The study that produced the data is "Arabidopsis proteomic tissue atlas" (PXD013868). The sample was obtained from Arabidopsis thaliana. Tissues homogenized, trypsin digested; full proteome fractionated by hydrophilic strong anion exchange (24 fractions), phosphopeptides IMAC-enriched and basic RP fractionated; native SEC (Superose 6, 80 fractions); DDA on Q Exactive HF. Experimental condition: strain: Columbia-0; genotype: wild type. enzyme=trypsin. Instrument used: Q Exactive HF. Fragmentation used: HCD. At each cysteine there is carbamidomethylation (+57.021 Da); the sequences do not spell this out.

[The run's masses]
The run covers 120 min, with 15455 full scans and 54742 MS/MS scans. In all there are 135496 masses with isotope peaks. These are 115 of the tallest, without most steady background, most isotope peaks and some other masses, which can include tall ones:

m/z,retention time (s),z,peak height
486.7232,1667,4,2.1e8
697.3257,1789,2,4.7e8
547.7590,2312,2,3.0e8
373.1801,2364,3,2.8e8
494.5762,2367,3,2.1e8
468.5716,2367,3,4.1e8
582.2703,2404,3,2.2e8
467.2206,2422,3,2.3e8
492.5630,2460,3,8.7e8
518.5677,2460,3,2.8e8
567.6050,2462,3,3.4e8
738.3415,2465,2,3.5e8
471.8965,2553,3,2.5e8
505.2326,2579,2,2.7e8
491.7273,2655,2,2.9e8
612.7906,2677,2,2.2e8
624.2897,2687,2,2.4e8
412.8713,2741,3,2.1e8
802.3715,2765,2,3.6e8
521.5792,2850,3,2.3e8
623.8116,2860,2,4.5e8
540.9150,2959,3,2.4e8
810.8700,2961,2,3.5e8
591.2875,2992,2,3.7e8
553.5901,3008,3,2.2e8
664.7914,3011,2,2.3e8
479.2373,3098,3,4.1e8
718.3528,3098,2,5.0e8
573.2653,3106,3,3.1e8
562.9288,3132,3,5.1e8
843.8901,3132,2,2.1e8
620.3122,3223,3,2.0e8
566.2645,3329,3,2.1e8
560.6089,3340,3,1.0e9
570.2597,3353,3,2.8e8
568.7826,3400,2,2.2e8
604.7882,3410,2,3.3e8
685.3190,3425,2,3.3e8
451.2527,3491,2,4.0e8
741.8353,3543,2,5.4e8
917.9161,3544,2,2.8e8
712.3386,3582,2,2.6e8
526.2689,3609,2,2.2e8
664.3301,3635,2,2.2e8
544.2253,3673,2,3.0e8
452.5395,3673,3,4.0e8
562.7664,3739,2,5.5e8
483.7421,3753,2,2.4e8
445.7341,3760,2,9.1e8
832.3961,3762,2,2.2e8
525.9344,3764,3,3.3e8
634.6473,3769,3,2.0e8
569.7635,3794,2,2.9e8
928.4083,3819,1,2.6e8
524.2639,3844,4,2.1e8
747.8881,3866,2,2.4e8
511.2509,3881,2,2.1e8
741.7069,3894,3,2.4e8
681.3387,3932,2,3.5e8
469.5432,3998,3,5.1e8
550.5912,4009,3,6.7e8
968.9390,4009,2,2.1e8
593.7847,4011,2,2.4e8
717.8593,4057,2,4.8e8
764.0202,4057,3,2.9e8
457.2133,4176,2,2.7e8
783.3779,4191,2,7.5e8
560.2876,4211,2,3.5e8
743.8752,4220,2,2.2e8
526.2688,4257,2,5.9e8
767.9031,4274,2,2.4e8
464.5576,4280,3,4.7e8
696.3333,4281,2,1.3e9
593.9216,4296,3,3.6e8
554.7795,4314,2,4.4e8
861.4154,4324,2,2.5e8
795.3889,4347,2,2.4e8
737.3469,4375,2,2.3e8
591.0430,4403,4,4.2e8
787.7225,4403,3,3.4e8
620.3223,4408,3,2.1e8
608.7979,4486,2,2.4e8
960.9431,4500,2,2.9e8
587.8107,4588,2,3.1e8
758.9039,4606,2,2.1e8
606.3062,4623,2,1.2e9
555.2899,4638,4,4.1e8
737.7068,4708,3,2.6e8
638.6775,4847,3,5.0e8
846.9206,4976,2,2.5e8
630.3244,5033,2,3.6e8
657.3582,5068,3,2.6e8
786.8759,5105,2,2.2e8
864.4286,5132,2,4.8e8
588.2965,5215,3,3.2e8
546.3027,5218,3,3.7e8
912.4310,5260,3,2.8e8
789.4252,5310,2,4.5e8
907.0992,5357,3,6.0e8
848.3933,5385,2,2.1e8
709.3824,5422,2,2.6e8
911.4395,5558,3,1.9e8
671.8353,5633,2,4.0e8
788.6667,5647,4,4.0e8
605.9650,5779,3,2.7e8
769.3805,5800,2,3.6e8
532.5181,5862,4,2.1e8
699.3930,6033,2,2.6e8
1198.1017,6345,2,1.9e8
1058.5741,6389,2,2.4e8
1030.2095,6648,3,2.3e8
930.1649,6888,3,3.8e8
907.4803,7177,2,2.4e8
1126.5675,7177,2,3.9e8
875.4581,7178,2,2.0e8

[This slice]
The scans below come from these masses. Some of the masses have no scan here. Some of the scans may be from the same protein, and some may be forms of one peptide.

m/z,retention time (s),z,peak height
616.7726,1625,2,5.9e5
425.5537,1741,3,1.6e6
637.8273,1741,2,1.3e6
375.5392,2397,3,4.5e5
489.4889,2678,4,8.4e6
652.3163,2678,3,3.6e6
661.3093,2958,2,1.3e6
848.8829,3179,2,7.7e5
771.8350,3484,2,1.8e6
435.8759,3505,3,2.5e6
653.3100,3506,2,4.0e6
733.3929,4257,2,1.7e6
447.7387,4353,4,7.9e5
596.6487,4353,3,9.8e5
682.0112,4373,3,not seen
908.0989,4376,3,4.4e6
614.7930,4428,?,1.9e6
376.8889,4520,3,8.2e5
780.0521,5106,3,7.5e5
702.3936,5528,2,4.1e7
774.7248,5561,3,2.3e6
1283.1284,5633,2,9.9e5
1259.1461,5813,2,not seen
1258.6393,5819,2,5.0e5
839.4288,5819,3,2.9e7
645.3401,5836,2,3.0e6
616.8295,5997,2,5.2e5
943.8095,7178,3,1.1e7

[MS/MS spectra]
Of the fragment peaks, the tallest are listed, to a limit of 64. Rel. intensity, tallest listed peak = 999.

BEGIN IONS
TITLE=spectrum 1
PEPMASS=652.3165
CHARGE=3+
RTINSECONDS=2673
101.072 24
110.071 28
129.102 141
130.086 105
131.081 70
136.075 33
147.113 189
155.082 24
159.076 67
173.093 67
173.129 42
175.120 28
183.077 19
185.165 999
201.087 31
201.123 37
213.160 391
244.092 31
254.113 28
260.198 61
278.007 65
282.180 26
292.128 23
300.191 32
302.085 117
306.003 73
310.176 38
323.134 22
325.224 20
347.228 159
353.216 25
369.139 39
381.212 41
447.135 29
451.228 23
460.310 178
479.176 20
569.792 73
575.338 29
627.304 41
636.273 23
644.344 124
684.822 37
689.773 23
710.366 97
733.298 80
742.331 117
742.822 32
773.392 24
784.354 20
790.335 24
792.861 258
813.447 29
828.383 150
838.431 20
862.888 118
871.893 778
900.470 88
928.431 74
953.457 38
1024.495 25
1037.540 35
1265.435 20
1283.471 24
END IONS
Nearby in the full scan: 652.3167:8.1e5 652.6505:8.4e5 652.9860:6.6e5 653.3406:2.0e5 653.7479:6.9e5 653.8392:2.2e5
Fragment assignments: Imm-H = 110.071, y1-18 = 129.102, y1-17 = 130.086, internal SA-28 = 131.081, y1 = 147.113, internal AT-18 = 155.082, internal SA = 159.076, internal AT = 173.093, internal LS-28 = 173.129, a2 = 185.165, internal LS = 201.123, b2 = 213.160, y2 = 260.198, b3-18 = 282.180, b3 = 300.191, y3 = 347.228, b4-18 = 353.216, internal TDDD = 447.135, y4 = 460.310, y10^2 = 569.792, y5 = 575.338, y11^2 = 627.304, y12^2 = 684.822, y13^2 = 742.331, y14-17^2 = 784.354, y14^2 = 792.861, y7 = 813.447, y15^2 = 828.383, y16-18^2 = 862.888, y16^2 = 871.893, y8 = 900.470, y17^2 = 928.431, y9 = 1037.540
Best match: VLSATDDDTHSHTDISIK
P(correct): 99%
Source protein: Probable galacturonosyltransferase 4 (GAUT4, Q93ZX7)

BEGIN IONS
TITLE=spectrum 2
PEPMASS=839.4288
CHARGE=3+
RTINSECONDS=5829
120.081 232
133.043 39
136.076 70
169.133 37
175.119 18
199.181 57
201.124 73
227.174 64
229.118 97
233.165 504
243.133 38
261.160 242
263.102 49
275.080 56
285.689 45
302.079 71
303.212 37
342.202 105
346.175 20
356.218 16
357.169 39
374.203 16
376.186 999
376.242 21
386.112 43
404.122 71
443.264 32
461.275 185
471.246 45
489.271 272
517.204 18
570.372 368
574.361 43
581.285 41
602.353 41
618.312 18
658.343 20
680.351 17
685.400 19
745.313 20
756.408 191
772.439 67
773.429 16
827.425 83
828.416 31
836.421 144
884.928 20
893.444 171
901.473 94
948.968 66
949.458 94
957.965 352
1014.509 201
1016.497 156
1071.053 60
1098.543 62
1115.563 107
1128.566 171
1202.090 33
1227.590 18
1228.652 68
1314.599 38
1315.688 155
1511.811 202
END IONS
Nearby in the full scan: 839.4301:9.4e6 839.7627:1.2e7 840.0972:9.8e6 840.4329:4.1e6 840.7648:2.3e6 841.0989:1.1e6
Fragment assignments: Imm-F = 120.081, Imm-C(cam) = 133.043, internal LI-28 = 199.181, internal SL = 201.124, internal LI = 227.174, internal DL = 229.118, a2 = 233.165, internal IE = 243.133, b2 = 261.160, internal FD = 263.102, internal NC = 275.080, y5^2 = 285.689, y2 = 303.212, internal DLI = 342.202, internal LIE = 356.218, b3 = 376.186, internal ENC-18 = 386.112, internal ENC = 404.122, a4 = 461.275, internal DLIE = 471.246, b4 = 489.271, internal IENC = 517.204, y5 = 570.372, a5 = 574.361, b5 = 602.353, y12^2 = 658.343, y6 = 685.400, y14^2 = 756.408, y7 = 772.439, b7-18 = 827.425, b7-17 = 828.416, y15^2 = 836.421, y16-17^2 = 884.928, y16^2 = 893.444, y8 = 901.473, y17-18^2 = 948.968, y17-17^2 = 949.458, y17^2 = 957.965, y18^2 = 1014.509, y9 = 1016.497, y19^2 = 1071.053, y10-17 = 1098.543, y10 = 1115.563, y20^2 = 1128.566, y21^2 = 1202.090, y11 = 1228.652, y12 = 1315.688, y14 = 1511.811
Best match: IFDLIENCPVSLVDESDGPIRK
P(correct): 99%
Source protein: tRNA (guanine-N(7)-)-methyltransferase non-catalytic subunit (AT9943_LOCUS192, A0A7G2DN46)

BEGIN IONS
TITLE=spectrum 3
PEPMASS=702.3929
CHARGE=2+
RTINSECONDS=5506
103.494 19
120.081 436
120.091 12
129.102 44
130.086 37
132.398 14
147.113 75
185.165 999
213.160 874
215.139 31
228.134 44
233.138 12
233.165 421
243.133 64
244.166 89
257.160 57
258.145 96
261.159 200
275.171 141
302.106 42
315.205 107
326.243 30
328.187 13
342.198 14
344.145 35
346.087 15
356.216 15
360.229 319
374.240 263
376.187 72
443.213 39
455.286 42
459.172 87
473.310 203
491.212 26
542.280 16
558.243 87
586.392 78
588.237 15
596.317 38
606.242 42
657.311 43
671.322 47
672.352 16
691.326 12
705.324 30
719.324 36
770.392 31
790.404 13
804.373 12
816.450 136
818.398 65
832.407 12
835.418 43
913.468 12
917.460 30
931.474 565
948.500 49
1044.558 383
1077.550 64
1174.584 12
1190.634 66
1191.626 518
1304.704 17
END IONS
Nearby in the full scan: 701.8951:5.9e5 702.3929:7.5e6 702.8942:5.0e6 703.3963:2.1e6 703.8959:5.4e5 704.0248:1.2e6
Fragment assignments: Imm-F = 120.081, y1-18 = 129.102, y1-17 = 130.086, y1 = 147.113, a2 = 185.165, b2 = 213.160, internal VQ = 228.134, internal LF-28 = 233.165, y2-18 = 257.160, y2-17 = 258.145, internal LF = 261.159, y2 = 275.171, internal DIV = 328.187, internal LDD = 344.145, internal DDD = 346.087, b3 = 360.229, y3 = 374.240, internal FLD = 376.187, internal DDIV = 443.213, internal LDDD = 459.172, b4 = 473.310, internal FLDD = 491.212, y5 = 586.392, y10^2 = 596.317, y7 = 816.450, b7 = 818.398, b8-18 = 913.468, b8 = 931.474, y9 = 1044.558, y10 = 1191.626, y11 = 1304.704
Best match: VLFLDDDIVVQK
P(correct): 99%
Source protein: Probable galacturonosyltransferase 4 (GAUT4, Q93ZX7)

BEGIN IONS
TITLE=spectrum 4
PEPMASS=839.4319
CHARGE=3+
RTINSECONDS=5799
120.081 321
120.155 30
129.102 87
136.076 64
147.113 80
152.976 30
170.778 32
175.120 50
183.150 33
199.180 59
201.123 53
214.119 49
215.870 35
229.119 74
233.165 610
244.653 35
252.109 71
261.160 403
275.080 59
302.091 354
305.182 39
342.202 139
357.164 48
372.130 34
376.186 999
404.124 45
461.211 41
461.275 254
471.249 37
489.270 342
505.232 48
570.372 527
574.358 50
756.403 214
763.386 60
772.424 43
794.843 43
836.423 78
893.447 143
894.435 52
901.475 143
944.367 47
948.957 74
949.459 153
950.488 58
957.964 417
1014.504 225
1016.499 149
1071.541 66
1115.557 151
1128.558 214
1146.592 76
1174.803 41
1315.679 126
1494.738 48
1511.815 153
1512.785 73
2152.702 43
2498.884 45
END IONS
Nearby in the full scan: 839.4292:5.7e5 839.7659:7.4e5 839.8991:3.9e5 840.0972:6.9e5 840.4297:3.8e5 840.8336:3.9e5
The same precursor as scan 2. Shared peaks include that scan's y12, y14, y14^2, y15^2, y16^2, y17^2, y18^2 and y20^2.
Fragment assignments: Imm-F = 120.081, y1-18 = 129.102, y1 = 147.113, internal SL = 201.123, internal DL = 229.119, a2 = 233.165, b2 = 261.160, internal NC = 275.080, internal DLI = 342.202, internal NCP = 372.130, b3 = 376.186, internal ENC = 404.124, a4 = 461.275, b4 = 489.270, y5 = 570.372, y14^2 = 756.403, y7 = 772.424, y15^2 = 836.423, y16^2 = 893.447, y8 = 901.475, y17-18^2 = 948.957, y17-17^2 = 949.459, y17^2 = 957.964, y18^2 = 1014.504, y9 = 1016.499, y10 = 1115.557, y20^2 = 1128.558, y12 = 1315.679, y14 = 1511.815
Best match: IFDLIENCPVSLVDESDGPIRK
P(correct): 99%
Source protein: tRNA (guanine-N(7)-)-methyltransferase non-catalytic subunit (AT9943_LOCUS192, A0A7G2DN46)

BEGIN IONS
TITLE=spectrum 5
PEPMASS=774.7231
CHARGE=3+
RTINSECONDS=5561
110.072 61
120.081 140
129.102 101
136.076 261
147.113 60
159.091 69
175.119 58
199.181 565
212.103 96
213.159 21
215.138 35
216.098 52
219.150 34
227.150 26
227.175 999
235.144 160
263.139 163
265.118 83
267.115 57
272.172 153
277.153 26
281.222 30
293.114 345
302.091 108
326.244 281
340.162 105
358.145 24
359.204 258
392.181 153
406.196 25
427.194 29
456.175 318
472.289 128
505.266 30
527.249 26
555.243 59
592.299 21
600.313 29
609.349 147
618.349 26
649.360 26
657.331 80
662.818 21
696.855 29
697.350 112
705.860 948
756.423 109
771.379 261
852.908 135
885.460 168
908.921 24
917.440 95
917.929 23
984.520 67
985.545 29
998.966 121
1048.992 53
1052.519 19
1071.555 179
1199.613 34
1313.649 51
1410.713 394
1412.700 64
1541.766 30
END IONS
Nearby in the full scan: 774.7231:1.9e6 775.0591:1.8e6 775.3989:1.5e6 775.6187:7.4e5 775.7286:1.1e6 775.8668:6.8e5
Fragment assignments: Imm-H = 110.072, Imm-F = 120.081, Imm-Y = 136.076, y1 = 175.119, a2 = 199.181, internal PN = 212.103, internal LV = 213.159, internal QS = 216.098, b2 = 227.175, internal VY-28 = 235.144, internal VY = 263.139, internal YE-28 = 265.118, y2 = 272.172, internal YE = 293.114, b3 = 326.244, internal PNQ = 340.162, y3 = 359.204, internal VYE = 392.181, internal PNQS = 427.194, internal YEY = 456.175, y4 = 472.289, internal LVYE = 505.266, internal VYEY = 555.243, y10^2 = 600.313, y5 = 609.349, b5 = 618.349, y11^2 = 657.331, y12-18^2 = 696.855, y12-17^2 = 697.350, y12^2 = 705.860, y6 = 756.423, y13^2 = 771.379, y14^2 = 852.908, y7 = 885.460, y15-17^2 = 908.921, y15^2 = 917.440, y8 = 984.520, y16^2 = 998.966, y9 = 1071.555, y10 = 1199.613, y11 = 1313.649, y12 = 1410.713, y13 = 1541.766
Best match: LLVYEYMPNQSVEFHLSPR
P(correct): 99%
Source protein: Serine/threonine-protein kinase PCRK2 (PCRK2, Q9LZF8)

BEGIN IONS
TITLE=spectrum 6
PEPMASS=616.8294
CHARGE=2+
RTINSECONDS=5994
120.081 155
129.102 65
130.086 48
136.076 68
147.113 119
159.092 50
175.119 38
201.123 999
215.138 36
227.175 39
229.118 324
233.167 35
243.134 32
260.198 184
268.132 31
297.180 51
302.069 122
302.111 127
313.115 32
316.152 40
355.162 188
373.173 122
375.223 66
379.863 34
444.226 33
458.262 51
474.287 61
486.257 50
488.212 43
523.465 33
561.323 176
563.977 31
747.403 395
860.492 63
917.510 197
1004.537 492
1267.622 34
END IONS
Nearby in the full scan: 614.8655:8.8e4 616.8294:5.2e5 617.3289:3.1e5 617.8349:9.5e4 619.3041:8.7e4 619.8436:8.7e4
Fragment assignments: y1-18 = 129.102, y1-17 = 130.086, y1 = 147.113, Imm-W = 159.092, a2 = 201.123, b2 = 229.118, y2 = 260.198, b3 = 316.152, b4-18 = 355.162, b4 = 373.173, y3 = 375.223, internal SGLW = 444.226, a5 = 458.262, y4 = 474.287, b5 = 486.257, internal WSVD = 488.212, y5 = 561.323, y6 = 747.403, y7 = 860.492, y8 = 917.510, y9 = 1004.537
Best match: DLSGLWSVDLK
P(correct): 99%
Source protein: Probable galacturonosyltransferase 4 (GAUT4, Q93ZX7)

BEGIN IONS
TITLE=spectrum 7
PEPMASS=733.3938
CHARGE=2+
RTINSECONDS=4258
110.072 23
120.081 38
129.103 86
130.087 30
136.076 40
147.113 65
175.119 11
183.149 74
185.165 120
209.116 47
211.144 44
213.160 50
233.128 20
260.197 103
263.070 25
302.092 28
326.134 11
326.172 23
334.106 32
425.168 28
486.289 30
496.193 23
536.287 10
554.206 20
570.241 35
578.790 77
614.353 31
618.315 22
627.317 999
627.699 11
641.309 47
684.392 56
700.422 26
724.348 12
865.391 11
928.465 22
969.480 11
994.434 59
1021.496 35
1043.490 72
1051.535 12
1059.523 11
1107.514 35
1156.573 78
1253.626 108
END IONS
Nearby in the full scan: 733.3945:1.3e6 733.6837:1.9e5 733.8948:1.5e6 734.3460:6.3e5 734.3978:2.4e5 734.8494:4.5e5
Fragment assignments: y1-18 = 129.103, y1-17 = 130.087, y1 = 147.113, internal PL-28 = 183.149, a2 = 185.165, internal PL = 211.144, b2 = 213.160, y2 = 260.197, internal PLD = 326.172, y4 = 486.289, internal PLDDE = 570.241, y10^2 = 578.790, y11-18^2 = 618.315, y11^2 = 627.317, y6 = 684.392, y8 = 928.465, y9 = 1043.490, y10 = 1156.573, y11 = 1253.626
Best match: IVPLDDEPTPELK
P(correct): 98%
Source protein: Methyl-CpG-binding domain-containing protein 13 (MBD13, Q9LTJ8)

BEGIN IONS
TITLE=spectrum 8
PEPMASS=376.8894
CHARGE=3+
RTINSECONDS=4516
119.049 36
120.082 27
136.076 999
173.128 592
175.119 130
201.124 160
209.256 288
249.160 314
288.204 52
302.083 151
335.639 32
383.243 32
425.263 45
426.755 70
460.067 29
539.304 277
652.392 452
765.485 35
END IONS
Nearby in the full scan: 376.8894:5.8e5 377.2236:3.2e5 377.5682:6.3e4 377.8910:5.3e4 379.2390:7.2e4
Fragment assignments: Imm-Y = 136.076, internal LS-28 = 173.128, y1 = 175.119, internal LS = 201.124, a2 = 249.160, y2 = 288.204, y6^2 = 383.243, y3 = 425.263, y7^2 = 426.755, y4 = 539.304, y5 = 652.392, y6 = 765.485
Best match: YLSILNHLR
P(correct): 45%
Next best: YLSLLNHLR 25%; YISLLNHLR 25%
Mass alone cannot separate the I and L versions.
Source protein: Probable galacturonosyltransferase 4 (GAUT4, Q93ZX7) (or a close relative)

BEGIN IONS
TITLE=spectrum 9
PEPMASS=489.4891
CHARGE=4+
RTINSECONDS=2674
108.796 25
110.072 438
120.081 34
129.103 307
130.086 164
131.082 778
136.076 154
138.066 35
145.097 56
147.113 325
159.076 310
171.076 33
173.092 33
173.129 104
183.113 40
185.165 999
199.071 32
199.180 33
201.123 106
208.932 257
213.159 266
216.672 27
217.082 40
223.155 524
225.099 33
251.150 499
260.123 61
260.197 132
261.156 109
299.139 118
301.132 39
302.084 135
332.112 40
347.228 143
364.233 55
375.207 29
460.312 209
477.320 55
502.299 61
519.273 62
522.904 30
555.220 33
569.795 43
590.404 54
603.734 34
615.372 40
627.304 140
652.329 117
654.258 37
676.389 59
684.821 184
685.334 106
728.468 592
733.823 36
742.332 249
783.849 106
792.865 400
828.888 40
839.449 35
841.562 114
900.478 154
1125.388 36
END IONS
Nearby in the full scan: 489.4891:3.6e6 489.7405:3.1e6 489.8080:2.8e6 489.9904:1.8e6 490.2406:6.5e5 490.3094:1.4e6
Same neutral mass as scan 1, in a different charge state and at about the same time. Recurring here: scan 1's y3, y4, y8, y10^2, y11^2, y12^2, y13^2 and y14^2.
Fragment assignments: Imm-H = 110.072, y1-18 = 129.103, y1-17 = 130.086, internal SA-28 = 131.082, internal AT-28 = 145.097, y1 = 147.113, internal SA = 159.076, internal AT = 173.092, internal LS-28 = 173.129, internal LS-18 = 183.113, a2 = 185.165, internal TD-18 = 199.071, internal LS = 201.123, b2 = 213.159, internal TD = 217.082, internal HS = 225.099, internal SAT = 260.123, y2 = 260.197, y3 = 347.228, y4 = 460.312, y9^2 = 519.273, y10^2 = 569.795, y11^2 = 627.304, y6 = 676.389, y12^2 = 684.821, y13-17^2 = 733.823, y13^2 = 742.332, y14-18^2 = 783.849, y14^2 = 792.865, y8 = 900.478
Best match: VLSATDDDTHSHTDISIK
P(correct): 99%
Source protein: Probable galacturonosyltransferase 4 (GAUT4, Q93ZX7)

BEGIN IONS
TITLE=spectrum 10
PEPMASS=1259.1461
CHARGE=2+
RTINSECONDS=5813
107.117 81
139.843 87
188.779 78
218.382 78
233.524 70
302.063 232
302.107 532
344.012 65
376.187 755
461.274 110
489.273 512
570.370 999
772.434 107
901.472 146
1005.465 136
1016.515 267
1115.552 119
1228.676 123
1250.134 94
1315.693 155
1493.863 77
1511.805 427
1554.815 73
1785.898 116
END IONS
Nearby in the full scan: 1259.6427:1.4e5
Fragment assignments: b3 = 376.187, a4 = 461.274, b4 = 489.273, y5 = 570.370, y7 = 772.434, y8 = 901.472, b8 = 1005.465, y9 = 1016.515, y10 = 1115.552, y11 = 1228.676, precursor-17^2 = 1250.134, y12 = 1315.693, y14 = 1511.805, y16 = 1785.898
Best match: IFDLIENCPVSLVDESDGPIRK at M+1
P(correct): 99%
Source protein: tRNA (guanine-N(7)-)-methyltransferase non-catalytic subunit (AT9943_LOCUS192, A0A7G2DN46)

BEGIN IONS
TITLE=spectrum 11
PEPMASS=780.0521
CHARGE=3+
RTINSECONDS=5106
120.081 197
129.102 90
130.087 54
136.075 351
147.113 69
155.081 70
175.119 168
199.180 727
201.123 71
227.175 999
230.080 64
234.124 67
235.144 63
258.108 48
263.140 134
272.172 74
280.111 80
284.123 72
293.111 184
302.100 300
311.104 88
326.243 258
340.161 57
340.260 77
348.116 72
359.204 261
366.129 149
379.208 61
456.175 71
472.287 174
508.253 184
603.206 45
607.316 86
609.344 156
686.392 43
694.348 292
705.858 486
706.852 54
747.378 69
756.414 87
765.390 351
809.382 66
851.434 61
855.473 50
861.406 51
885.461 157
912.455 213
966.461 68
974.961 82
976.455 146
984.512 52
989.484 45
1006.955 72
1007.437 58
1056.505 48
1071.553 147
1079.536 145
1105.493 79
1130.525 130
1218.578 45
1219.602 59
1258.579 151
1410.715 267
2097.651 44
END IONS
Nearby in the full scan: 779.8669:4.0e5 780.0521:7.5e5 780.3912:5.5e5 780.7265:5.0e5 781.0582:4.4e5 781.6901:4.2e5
Relative to scan 5, the neutral mass is about 15.99 Da heavier. Shared peaks include that scan's y4, y5, y6, y7, y8, y9, y12 and y12^2. Shifted by that mass, divided by the ion's charge: that scan's y16^2 to 1006.955.
Fragment assignments: Imm-F = 120.081, Imm-Y = 136.075, y1 = 175.119, a2 = 199.180, internal LS = 201.123, b2 = 227.175, internal VY-28 = 235.144, internal VY = 263.140, y2 = 272.172, internal YE = 293.111, internal YM(+15.99) = 311.104, b3 = 326.243, internal PNQ = 340.161, y3 = 359.204, internal YEY = 456.175, y4 = 472.287, y5 = 609.344, y12^2 = 705.858, y6 = 756.414, y7 = 885.461, y16-64^2 = 974.961, y8 = 984.512, y16^2 = 1006.955, y17^2 = 1056.505, y9 = 1071.553, y12 = 1410.715
Best match: LLVYEYM(+15.99)PNQSVEFHLSPR
P(correct): 99%
Source protein: Serine/threonine-protein kinase PCRK2 (PCRK2, Q9LZF8)

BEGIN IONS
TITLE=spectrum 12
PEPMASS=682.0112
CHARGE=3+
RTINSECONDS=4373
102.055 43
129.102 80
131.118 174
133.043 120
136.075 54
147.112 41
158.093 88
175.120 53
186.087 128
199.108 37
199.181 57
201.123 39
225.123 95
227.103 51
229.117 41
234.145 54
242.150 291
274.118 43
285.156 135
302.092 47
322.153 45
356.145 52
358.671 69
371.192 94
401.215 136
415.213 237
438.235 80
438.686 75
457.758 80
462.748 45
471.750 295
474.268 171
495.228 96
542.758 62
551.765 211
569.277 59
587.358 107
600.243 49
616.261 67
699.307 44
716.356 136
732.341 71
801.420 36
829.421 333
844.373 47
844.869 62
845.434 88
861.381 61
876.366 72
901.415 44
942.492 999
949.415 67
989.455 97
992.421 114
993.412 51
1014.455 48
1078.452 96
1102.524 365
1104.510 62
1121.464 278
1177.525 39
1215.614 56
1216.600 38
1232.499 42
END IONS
Fragment assignments: Imm-E = 102.055, Imm-C(cam) = 133.043, Imm-Y = 136.075, y1-17 = 158.093, y1 = 175.120, internal PE-28 = 199.108, internal PE = 227.103, internal PEE = 356.145, b6^2 = 358.671, b7^2 = 415.213, b8-18^2 = 462.748, b8^2 = 471.750, y4 = 474.268, b9-18^2 = 542.758, b9^2 = 551.765, b5-18 = 569.277, y5 = 587.358, b6-17 = 699.307, a7 = 801.420, b7 = 829.421, y7 = 845.434, b8 = 942.492, b9 = 1102.524, y10 = 1215.614
Best match: HKGTYEIICPEEIGLER
P(correct): 99%
Source protein: 2-isopropylmalate synthase 1, chloroplastic (IPMS1, Q9LPR4)
Probable second peptide in the scan: NAVESYVYDM(+15.99)R/2 at m/z 681.80, with b2 = 186.087, b3 = 285.156, y2 = 322.153, y4 = 600.243, y8 = 1078.452, y9 = 1177.525

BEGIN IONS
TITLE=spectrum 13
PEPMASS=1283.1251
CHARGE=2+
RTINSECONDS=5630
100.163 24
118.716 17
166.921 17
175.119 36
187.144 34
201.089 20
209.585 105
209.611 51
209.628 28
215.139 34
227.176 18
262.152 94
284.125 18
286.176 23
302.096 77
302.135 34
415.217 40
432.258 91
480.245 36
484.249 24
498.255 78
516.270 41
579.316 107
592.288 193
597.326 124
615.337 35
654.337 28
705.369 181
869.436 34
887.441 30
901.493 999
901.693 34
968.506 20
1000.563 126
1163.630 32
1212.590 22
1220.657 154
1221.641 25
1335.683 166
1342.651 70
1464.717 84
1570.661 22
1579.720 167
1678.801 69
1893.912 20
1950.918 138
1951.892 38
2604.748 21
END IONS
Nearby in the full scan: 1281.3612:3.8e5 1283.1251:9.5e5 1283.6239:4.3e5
Fragment assignments: y1 = 175.119, a2 = 187.144, internal AE = 201.089, b2 = 215.139, y2 = 262.152, internal AET-18 = 284.125, b3 = 286.176, internal AET = 302.135, b4 = 415.217, y4 = 432.258, b5-18 = 498.255, b5 = 516.270, y5 = 592.288, b6-18 = 597.326, b6 = 615.337, b7-18 = 654.337, y6 = 705.369, b9-18 = 869.436, b9 = 887.441, y8 = 901.493, b10-18 = 968.506, y9 = 1000.563, y10 = 1163.630, b12-18 = 1212.590, y11 = 1220.657, y12 = 1335.683, y13 = 1464.717, y14 = 1579.720, y15 = 1678.801, y17 = 1893.912, y18 = 1950.918
Best match: TIAETVGNTVDEN(+0.98)GYVPVICGLSR
P(correct): 98%
Source protein: 2-isopropylmalate synthase 1, chloroplastic (IPMS1, Q9LPR4) (or a close relative)

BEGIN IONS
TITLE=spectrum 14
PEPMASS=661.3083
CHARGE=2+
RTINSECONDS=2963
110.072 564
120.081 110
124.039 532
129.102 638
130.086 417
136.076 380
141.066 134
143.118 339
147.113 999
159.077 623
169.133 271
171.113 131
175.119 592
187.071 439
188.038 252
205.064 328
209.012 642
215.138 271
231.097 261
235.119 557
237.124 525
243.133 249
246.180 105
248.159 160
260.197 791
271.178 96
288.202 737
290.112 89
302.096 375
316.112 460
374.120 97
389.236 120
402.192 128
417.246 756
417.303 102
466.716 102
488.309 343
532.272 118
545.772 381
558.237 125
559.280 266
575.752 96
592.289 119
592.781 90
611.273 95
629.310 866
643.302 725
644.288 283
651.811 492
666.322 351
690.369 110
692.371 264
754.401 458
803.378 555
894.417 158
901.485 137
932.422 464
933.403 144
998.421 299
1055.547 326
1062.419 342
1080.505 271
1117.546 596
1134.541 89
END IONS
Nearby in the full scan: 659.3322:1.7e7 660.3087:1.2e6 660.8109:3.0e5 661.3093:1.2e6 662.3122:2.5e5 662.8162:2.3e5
Fragment assignments: Imm-H = 110.072, Imm-F = 120.081, y1-18 = 129.102, y1-17 = 130.086, b2-64 = 141.066, y1 = 147.113, b2 = 205.064, y2 = 260.197, y3 = 389.236, y4 = 488.309, y9^2 = 559.280, precursor-64^2 = 629.310, y6 = 754.401, y7 = 901.485, b9-64 = 998.421, b9 = 1062.419, y9 = 1117.546
Best match: GM(+15.99)SEFHEVELK
P(correct): 99%
Source protein: Acyl-acyl carrier protein thioesterase ATL3, chloroplastic (ALT3, Q8W583)

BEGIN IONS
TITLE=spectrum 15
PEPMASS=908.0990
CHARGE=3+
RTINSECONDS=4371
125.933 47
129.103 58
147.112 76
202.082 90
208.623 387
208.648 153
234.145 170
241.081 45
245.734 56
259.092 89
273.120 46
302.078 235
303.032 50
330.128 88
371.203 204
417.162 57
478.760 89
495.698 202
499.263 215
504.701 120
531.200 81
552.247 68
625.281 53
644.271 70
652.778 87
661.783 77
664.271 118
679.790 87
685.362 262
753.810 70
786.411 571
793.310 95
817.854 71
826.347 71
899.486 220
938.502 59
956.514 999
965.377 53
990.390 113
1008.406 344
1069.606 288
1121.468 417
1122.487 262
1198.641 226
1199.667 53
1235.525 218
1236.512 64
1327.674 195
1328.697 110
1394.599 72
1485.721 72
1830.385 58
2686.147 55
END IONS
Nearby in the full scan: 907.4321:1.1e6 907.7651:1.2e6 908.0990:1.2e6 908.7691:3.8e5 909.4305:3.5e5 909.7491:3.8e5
Fragment assignments: y1-18 = 129.103, y1 = 147.112, internal NS = 202.082, y2 = 234.145, internal EE-18 = 241.081, internal EE = 259.092, internal NSA = 273.120, internal AEE = 330.128, y3 = 371.203, internal SAEE = 417.162, y9^2 = 478.760, b8-18^2 = 495.698, y4 = 499.263, b8^2 = 504.701, b9-18^2 = 552.247, b11-18^2 = 652.778, b11^2 = 661.783, b5 = 664.271, y6 = 685.362, y7 = 786.411, b6 = 793.310, b14^2 = 826.347, y8 = 899.486, y9-18 = 938.502, y9 = 956.514, b8-18 = 990.390, b8 = 1008.406, y10 = 1069.606, b9 = 1121.468, y11 = 1198.641, b10 = 1235.525, y12 = 1327.674
Best match: NRDYDENTINSAEELGLTSVQHSK at M+2
P(correct): 99%
Source protein: DNA-directed RNA polymerase III subunit RPC4 (At4g25180, A0A178UX81)

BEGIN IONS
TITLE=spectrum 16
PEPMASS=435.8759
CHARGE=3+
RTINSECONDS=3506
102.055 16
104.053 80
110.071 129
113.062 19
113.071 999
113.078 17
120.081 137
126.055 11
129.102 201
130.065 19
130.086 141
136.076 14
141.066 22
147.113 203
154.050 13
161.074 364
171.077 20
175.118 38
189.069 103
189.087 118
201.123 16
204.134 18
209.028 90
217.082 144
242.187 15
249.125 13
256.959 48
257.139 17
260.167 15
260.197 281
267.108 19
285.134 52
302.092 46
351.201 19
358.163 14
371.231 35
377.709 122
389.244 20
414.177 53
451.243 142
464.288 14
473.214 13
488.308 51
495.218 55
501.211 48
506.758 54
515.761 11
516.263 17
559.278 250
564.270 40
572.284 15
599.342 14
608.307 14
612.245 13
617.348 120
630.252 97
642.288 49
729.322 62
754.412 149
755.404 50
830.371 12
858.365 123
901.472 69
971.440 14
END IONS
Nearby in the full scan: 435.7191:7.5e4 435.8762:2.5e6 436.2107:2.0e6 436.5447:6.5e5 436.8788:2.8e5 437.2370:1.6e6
Relative to scan 14, this peptide measures about 16.00 Da lighter. The peaks in common include that scan's y1, y2, y3, y4, y6, y7 and y9^2. Moved by the same mass: that scan's b2 to 189.069.
Fragment assignments: Imm-E = 102.055, Imm-M = 104.053, Imm-H = 110.071, Imm-F = 120.081, y1-18 = 129.102, y1-17 = 130.086, y1 = 147.113, a2 = 161.074, b2 = 189.069, internal SE-28 = 189.087, internal SE = 217.082, y2-18 = 242.187, internal FH-28 = 257.139, y2 = 260.197, internal HE = 267.108, internal FH = 285.134, internal EVE = 358.163, y3-18 = 371.231, y6^2 = 377.709, y3 = 389.244, internal EFH = 414.177, y7^2 = 451.243, y4 = 488.308, internal HEVE = 495.218, internal SEFH = 501.211, y8-18^2 = 506.758, y8^2 = 515.761, y9^2 = 559.278, y5-18 = 599.342, y5 = 617.348, y6 = 754.412, y7 = 901.472
Best match: GMSEFHEVELK
P(correct): 99%
Source protein: Acyl-acyl carrier protein thioesterase ATL3, chloroplastic (ALT3, Q8W583)

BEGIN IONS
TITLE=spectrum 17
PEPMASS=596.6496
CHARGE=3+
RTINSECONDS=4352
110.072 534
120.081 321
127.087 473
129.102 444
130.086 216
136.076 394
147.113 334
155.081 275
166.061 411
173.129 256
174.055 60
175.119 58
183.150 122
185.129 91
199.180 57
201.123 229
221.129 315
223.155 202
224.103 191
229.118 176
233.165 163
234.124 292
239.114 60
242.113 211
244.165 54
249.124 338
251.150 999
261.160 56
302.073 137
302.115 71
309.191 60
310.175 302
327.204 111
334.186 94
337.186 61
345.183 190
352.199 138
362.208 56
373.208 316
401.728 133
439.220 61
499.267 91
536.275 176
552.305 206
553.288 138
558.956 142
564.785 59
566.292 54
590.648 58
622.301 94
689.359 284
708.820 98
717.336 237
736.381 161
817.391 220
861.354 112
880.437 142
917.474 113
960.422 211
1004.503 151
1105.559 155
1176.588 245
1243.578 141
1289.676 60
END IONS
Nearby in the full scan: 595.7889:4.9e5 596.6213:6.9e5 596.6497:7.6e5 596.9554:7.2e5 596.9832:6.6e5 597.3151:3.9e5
Fragment assignments: Imm-H = 110.072, Imm-F = 120.081, y1-18 = 129.102, y1-17 = 130.086, Imm-Y = 136.076, y1 = 147.113, internal IA = 185.129, internal DI-28 = 201.123, internal TF-28 = 221.129, a2 = 223.155, internal DI = 229.118, internal FI-28 = 233.165, internal HT = 239.114, internal TF = 249.124, b2 = 251.150, internal FI = 261.160, y2 = 310.175, b3-18 = 334.186, y5^2 = 345.183, b3 = 352.199, internal TFI = 362.208, internal IATS = 373.208, y6^2 = 401.728, y3 = 439.220, b4 = 499.267, y4 = 552.305, y9^2 = 553.288, y14^3 = 558.956, precursor-18^3 = 590.648, y5 = 689.359, y7 = 917.474, y8 = 1004.503, y9 = 1105.559, y10 = 1176.588, y11 = 1289.676
Best match: IHTFIATSDIHLEYK
P(correct): 99%
Source protein: 2-isopropylmalate synthase 1, chloroplastic (IPMS1, Q9LPR4)

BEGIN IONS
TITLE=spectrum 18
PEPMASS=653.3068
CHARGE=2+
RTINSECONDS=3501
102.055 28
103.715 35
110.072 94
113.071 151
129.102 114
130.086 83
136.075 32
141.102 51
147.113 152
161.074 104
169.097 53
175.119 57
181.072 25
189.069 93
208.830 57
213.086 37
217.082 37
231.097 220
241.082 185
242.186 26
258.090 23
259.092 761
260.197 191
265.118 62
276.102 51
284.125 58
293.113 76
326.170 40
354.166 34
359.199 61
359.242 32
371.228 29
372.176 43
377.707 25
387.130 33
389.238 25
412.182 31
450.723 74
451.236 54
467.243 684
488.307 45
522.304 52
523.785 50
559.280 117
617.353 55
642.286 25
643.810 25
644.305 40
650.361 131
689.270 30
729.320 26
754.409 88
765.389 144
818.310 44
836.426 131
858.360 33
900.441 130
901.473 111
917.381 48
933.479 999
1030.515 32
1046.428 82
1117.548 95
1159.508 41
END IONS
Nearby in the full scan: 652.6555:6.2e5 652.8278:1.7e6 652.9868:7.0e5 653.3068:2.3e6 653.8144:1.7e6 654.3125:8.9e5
The same neutral mass as scan 16, at another charge and at about the same time. Recurring here: scan 16's y3, y4, y5, y6, y6^2, y7, y7^2 and y9^2.
Fragment assignments: Imm-E = 102.055, Imm-H = 110.072, y1-18 = 129.102, y1-17 = 130.086, y1 = 147.113, a2 = 161.074, b2 = 189.069, y2-18 = 242.186, b3-18 = 258.090, y2 = 260.197, b3 = 276.102, y3-18 = 371.228, y6^2 = 377.707, b4-18 = 387.130, y3 = 389.238, y7^2 = 451.236, y4 = 488.307, y9^2 = 559.280, y5 = 617.353, precursor-18^2 = 644.305, b6 = 689.270, y6 = 754.409, b7 = 818.310, y7 = 901.473, b8 = 917.381, y8 = 1030.515, b9 = 1046.428, y9 = 1117.548, b10 = 1159.508
Best match: GMSEFHEVELK
P(correct): 90%
Source protein: Acyl-acyl carrier protein thioesterase ATL3, chloroplastic (ALT3, Q8W583)
Probable second peptide in the scan: EEIPADQYALR/2 at m/z 652.83, with y1 = 175.119, b2 = 259.092, y3 = 359.242, b3 = 372.176, y4 = 522.304, y5 = 650.361, y6 = 765.389, y7 = 836.426, y8 = 933.479

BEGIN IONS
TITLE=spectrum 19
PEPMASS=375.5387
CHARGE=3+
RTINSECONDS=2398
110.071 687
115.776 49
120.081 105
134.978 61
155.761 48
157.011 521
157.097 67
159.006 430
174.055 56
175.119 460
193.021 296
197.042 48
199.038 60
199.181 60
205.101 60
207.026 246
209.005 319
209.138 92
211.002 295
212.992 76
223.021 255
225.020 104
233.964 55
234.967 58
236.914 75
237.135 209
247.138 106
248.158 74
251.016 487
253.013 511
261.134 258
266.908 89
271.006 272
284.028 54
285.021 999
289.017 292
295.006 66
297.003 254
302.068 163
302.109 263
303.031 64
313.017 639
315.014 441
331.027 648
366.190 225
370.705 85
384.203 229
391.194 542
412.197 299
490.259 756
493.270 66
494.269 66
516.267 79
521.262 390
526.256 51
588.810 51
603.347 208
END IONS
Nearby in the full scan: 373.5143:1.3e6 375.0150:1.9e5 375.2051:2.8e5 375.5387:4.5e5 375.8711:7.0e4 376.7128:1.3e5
Fragment assignments: Imm-H = 110.071, Imm-F = 120.081, y1 = 175.119, a2 = 209.138, b2 = 237.135, b4^2 = 261.134, b3-18 = 366.190, y6^2 = 370.705, b3 = 384.203, y3 = 391.194, y4 = 490.259, a4 = 493.270, b4 = 521.262, y5 = 603.347
Best match: HVFHIVTDR at M+1
P(correct): 99%
Source protein: Probable galacturonosyltransferase 4 (GAUT4, Q93ZX7)

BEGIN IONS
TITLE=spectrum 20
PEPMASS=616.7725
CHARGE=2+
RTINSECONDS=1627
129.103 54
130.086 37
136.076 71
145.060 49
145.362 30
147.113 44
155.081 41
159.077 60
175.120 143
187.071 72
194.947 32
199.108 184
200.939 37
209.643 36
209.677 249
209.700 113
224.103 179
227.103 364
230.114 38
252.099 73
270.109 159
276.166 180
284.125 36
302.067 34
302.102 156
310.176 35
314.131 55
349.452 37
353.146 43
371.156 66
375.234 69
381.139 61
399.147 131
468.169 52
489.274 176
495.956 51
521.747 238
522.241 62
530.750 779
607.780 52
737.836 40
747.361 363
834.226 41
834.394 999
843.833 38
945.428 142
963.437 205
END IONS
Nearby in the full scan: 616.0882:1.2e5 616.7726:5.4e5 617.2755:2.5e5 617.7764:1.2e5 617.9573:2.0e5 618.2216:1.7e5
Fragment assignments: a2 = 145.060, internal GP = 155.081, y1 = 175.120, internal PE-28 = 199.108, internal PE = 227.103, b3-18 = 252.099, b3 = 270.109, y2 = 276.166, internal GPE = 284.125, internal PES = 314.131, a4 = 371.156, y3 = 375.234, b4-18 = 381.139, b4 = 399.147, b5-18 = 468.169, y4 = 489.274, y9-18^2 = 521.747, y9-17^2 = 522.241, y9^2 = 530.750, y6 = 747.361, y7 = 834.394, y8-18 = 945.428, y8 = 963.437
Best match: DGPESEENVTR
P(correct): 99%
Source protein: Protein RFT1 homolog (MBK20.7, F4K836)

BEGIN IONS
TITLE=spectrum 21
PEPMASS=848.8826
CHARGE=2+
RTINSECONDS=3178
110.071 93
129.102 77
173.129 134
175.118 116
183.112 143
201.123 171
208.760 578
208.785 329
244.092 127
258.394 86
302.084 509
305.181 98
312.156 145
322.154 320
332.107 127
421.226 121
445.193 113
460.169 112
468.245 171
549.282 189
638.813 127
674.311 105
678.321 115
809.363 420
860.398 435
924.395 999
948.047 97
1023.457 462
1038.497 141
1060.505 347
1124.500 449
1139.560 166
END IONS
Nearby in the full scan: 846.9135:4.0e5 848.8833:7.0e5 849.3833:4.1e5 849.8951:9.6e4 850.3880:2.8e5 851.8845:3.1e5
Fragment assignments: a2 = 173.129, y1 = 175.118, b2-18 = 183.112, b2 = 201.123, internal DQ = 244.092, b3-18 = 312.156, y2 = 322.154, internal SED = 332.107, y3 = 421.226, b4 = 445.193, internal SEDQ = 460.169, y4 = 549.282, b6 = 674.311, y5 = 678.321, y6 = 809.363, y7-64 = 860.398, y7 = 924.395, y8 = 1023.457, y9-64 = 1060.505, y9 = 1124.500
Best match: LSEDQTVDMEQVM(+15.99)R
P(correct): 99%
Source protein: G-type lectin S-receptor-like serine/threonine-protein kinase At1g34300 (At1g34300, Q9XID3)

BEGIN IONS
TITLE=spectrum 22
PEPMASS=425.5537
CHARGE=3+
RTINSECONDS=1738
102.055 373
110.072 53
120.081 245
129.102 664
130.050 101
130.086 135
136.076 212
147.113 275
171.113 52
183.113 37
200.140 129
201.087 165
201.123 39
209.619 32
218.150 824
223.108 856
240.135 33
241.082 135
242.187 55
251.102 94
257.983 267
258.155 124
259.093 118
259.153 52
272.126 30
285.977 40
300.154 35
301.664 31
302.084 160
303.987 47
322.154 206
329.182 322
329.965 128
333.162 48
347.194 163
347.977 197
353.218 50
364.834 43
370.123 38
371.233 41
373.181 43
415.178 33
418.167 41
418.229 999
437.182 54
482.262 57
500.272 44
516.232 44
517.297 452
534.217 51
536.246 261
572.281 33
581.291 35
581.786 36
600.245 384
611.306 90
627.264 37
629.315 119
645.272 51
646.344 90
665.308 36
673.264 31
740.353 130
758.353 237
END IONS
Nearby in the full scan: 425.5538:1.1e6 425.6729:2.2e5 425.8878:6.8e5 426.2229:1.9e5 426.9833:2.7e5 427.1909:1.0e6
Fragment assignments: Imm-E = 102.055, y1-18 = 129.102, y1-17 = 130.086, y1 = 147.113, internal VA = 171.113, y2-18 = 200.140, internal AE = 201.087, y2-17 = 201.123, y4^2 = 209.619, y2 = 218.150, internal EE-18 = 241.082, b2 = 242.187, internal EE = 259.093, y5^2 = 259.153, internal AEA = 272.126, internal EVA = 300.154, y3-18 = 329.182, y3 = 347.194, b3-18 = 353.218, b3 = 371.233, y4 = 418.229, b4-18 = 482.262, b4 = 500.272, internal KEEE = 516.232, y5 = 517.297, y10-18^2 = 572.281, y10^2 = 581.291, b5-18 = 611.306, b5 = 629.315, y6 = 646.344, b6-18 = 740.353, b6 = 758.353
Best match: LKEEEEVAEAK
P(correct): 99%
Source protein: RNA-binding motif protein 25 (RBM25, Q8VY15)

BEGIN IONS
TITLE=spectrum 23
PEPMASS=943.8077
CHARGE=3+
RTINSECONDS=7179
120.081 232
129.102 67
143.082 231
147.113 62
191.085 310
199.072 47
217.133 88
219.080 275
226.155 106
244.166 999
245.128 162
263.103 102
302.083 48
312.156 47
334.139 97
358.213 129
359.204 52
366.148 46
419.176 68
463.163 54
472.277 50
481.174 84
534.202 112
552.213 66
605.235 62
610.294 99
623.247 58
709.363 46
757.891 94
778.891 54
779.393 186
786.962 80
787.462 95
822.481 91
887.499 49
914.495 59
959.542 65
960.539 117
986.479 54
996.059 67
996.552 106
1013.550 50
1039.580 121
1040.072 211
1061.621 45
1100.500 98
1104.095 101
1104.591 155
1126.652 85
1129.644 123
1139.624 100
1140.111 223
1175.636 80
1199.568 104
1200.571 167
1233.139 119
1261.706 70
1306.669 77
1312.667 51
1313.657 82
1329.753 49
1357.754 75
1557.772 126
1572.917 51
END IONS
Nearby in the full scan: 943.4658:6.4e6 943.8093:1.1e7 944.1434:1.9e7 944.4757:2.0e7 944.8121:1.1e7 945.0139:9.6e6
Fragment assignments: Imm-F = 120.081, y1-18 = 129.102, internal AA = 143.082, y1 = 147.113, a2 = 191.085, b2 = 219.080, y2-18 = 226.155, y2 = 244.166, internal FD = 263.103, internal FDA = 334.139, b3 = 366.148, b4-18 = 463.163, y4 = 472.277, b4 = 481.174, b5-18 = 534.202, b5 = 552.213, b6-18 = 605.235, b6 = 623.247, y15^2 = 786.962, y15^2 iso1 = 787.462, y16^2 = 822.481, y9 = 914.495, y18^2 = 960.539, y19^2 = 996.059, y10-17 = 996.552, y10 = 1013.550, y20^2 = 1039.580, y20^2 iso1 = 1040.072, y21^2 = 1104.095, y21^2 iso1 = 1104.591, y11 = 1126.652, y22^2 = 1139.624, y15 = 1572.917
Best match: SMFDAAESAFEAPVHILVNSAGILDPK
P(correct): 99%
Source protein: NADPH-dependent aldehyde reductase-like protein, chloroplastic (At3g03980, Q9SQR4)

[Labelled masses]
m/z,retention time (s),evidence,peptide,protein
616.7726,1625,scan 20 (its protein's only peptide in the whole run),DGPESEENVTR,MBK20.7 (rests on one peptide)
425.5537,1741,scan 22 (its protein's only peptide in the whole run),LKEEEEVAEAK,RBM25 (rests on one peptide)
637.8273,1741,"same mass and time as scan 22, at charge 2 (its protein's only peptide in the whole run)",LKEEEEVAEAK,RBM25 (rests on one peptide)
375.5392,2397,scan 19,HVFHIVTDR at M+1,GAUT4
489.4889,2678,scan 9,VLSATDDDTHSHTDISIK,GAUT4
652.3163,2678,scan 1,VLSATDDDTHSHTDISIK,GAUT4
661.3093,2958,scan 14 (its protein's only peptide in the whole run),GM(+15.99)SEFHEVELK,ALT3 (rests on one peptide)
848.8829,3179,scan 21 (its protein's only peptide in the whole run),LSEDQTVDMEQVM(+15.99)R,At1g34300 (rests on one peptide)
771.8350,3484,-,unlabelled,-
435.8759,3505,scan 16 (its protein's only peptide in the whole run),GMSEFHEVELK,ALT3 (rests on one peptide)
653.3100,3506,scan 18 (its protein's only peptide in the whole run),GMSEFHEVELK,ALT3 (rests on one peptide)
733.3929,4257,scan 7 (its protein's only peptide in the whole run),IVPLDDEPTPELK,MBD13 (rests on one peptide)
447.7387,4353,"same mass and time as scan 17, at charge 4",IHTFIATSDIHLEYK,IPMS1
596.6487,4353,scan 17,IHTFIATSDIHLEYK,IPMS1
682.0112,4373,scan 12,HKGTYEIICPEEIGLER,IPMS1
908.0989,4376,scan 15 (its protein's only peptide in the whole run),NRDYDENTINSAEELGLTSVQHSK at M+2,DNA-directed RNA polymerase III subunit RPC4 (A0A178UX81) (rests on one peptide)
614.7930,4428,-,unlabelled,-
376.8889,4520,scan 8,YLSILNHLR (I or L uncertain),GAUT4 (or a close relative)
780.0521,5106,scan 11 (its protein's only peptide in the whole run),LLVYEYM(+15.99)PNQSVEFHLSPR,PCRK2 (rests on one peptide)
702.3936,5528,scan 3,VLFLDDDIVVQK,GAUT4
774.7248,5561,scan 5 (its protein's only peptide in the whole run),LLVYEYMPNQSVEFHLSPR,PCRK2 (rests on one peptide)
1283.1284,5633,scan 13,TIAETVGNTVDEN(+0.98)GYVPVICGLSR,IPMS1 (or a close relative)
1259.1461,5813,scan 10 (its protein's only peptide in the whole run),IFDLIENCPVSLVDESDGPIRK at M+1,tRNA (guanine-N(7)-)-methyltransferase non-catalytic subunit (A0A7G2DN46) (rests on one peptide)
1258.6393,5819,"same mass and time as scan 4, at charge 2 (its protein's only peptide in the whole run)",IFDLIENCPVSLVDESDGPIRK,tRNA (guanine-N(7)-)-methyltransferase non-catalytic subunit (A0A7G2DN46) (rests on one peptide)
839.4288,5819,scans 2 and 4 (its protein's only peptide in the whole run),IFDLIENCPVSLVDESDGPIRK,tRNA (guanine-N(7)-)-methyltransferase non-catalytic subunit (A0A7G2DN46) (rests on one peptide)
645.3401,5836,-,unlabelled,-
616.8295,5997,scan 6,DLSGLWSVDLK,GAUT4
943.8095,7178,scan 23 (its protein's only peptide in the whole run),SMFDAAESAFEAPVHILVNSAGILDPK,At3g03980 (rests on one peptide)

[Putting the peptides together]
- Scans 1, 3, 6, 8, 9 and 19: 5 peptides of Probable galacturonosyltransferase 4 (GAUT4, Q93ZX7). These scans cover residues 91-108, 338-346, 416-424 and 437-459 of its 616 residues. 1 of the peptides could also come from a close relative.
- Scans 12, 13 and 17: 3 peptides of 2-isopropylmalate synthase 1, chloroplastic (IPMS1, Q9LPR4). These scans cover residues 144-167, 188-202 and 402-418 of its 631 residues. 1 of the peptides could also come from a close relative.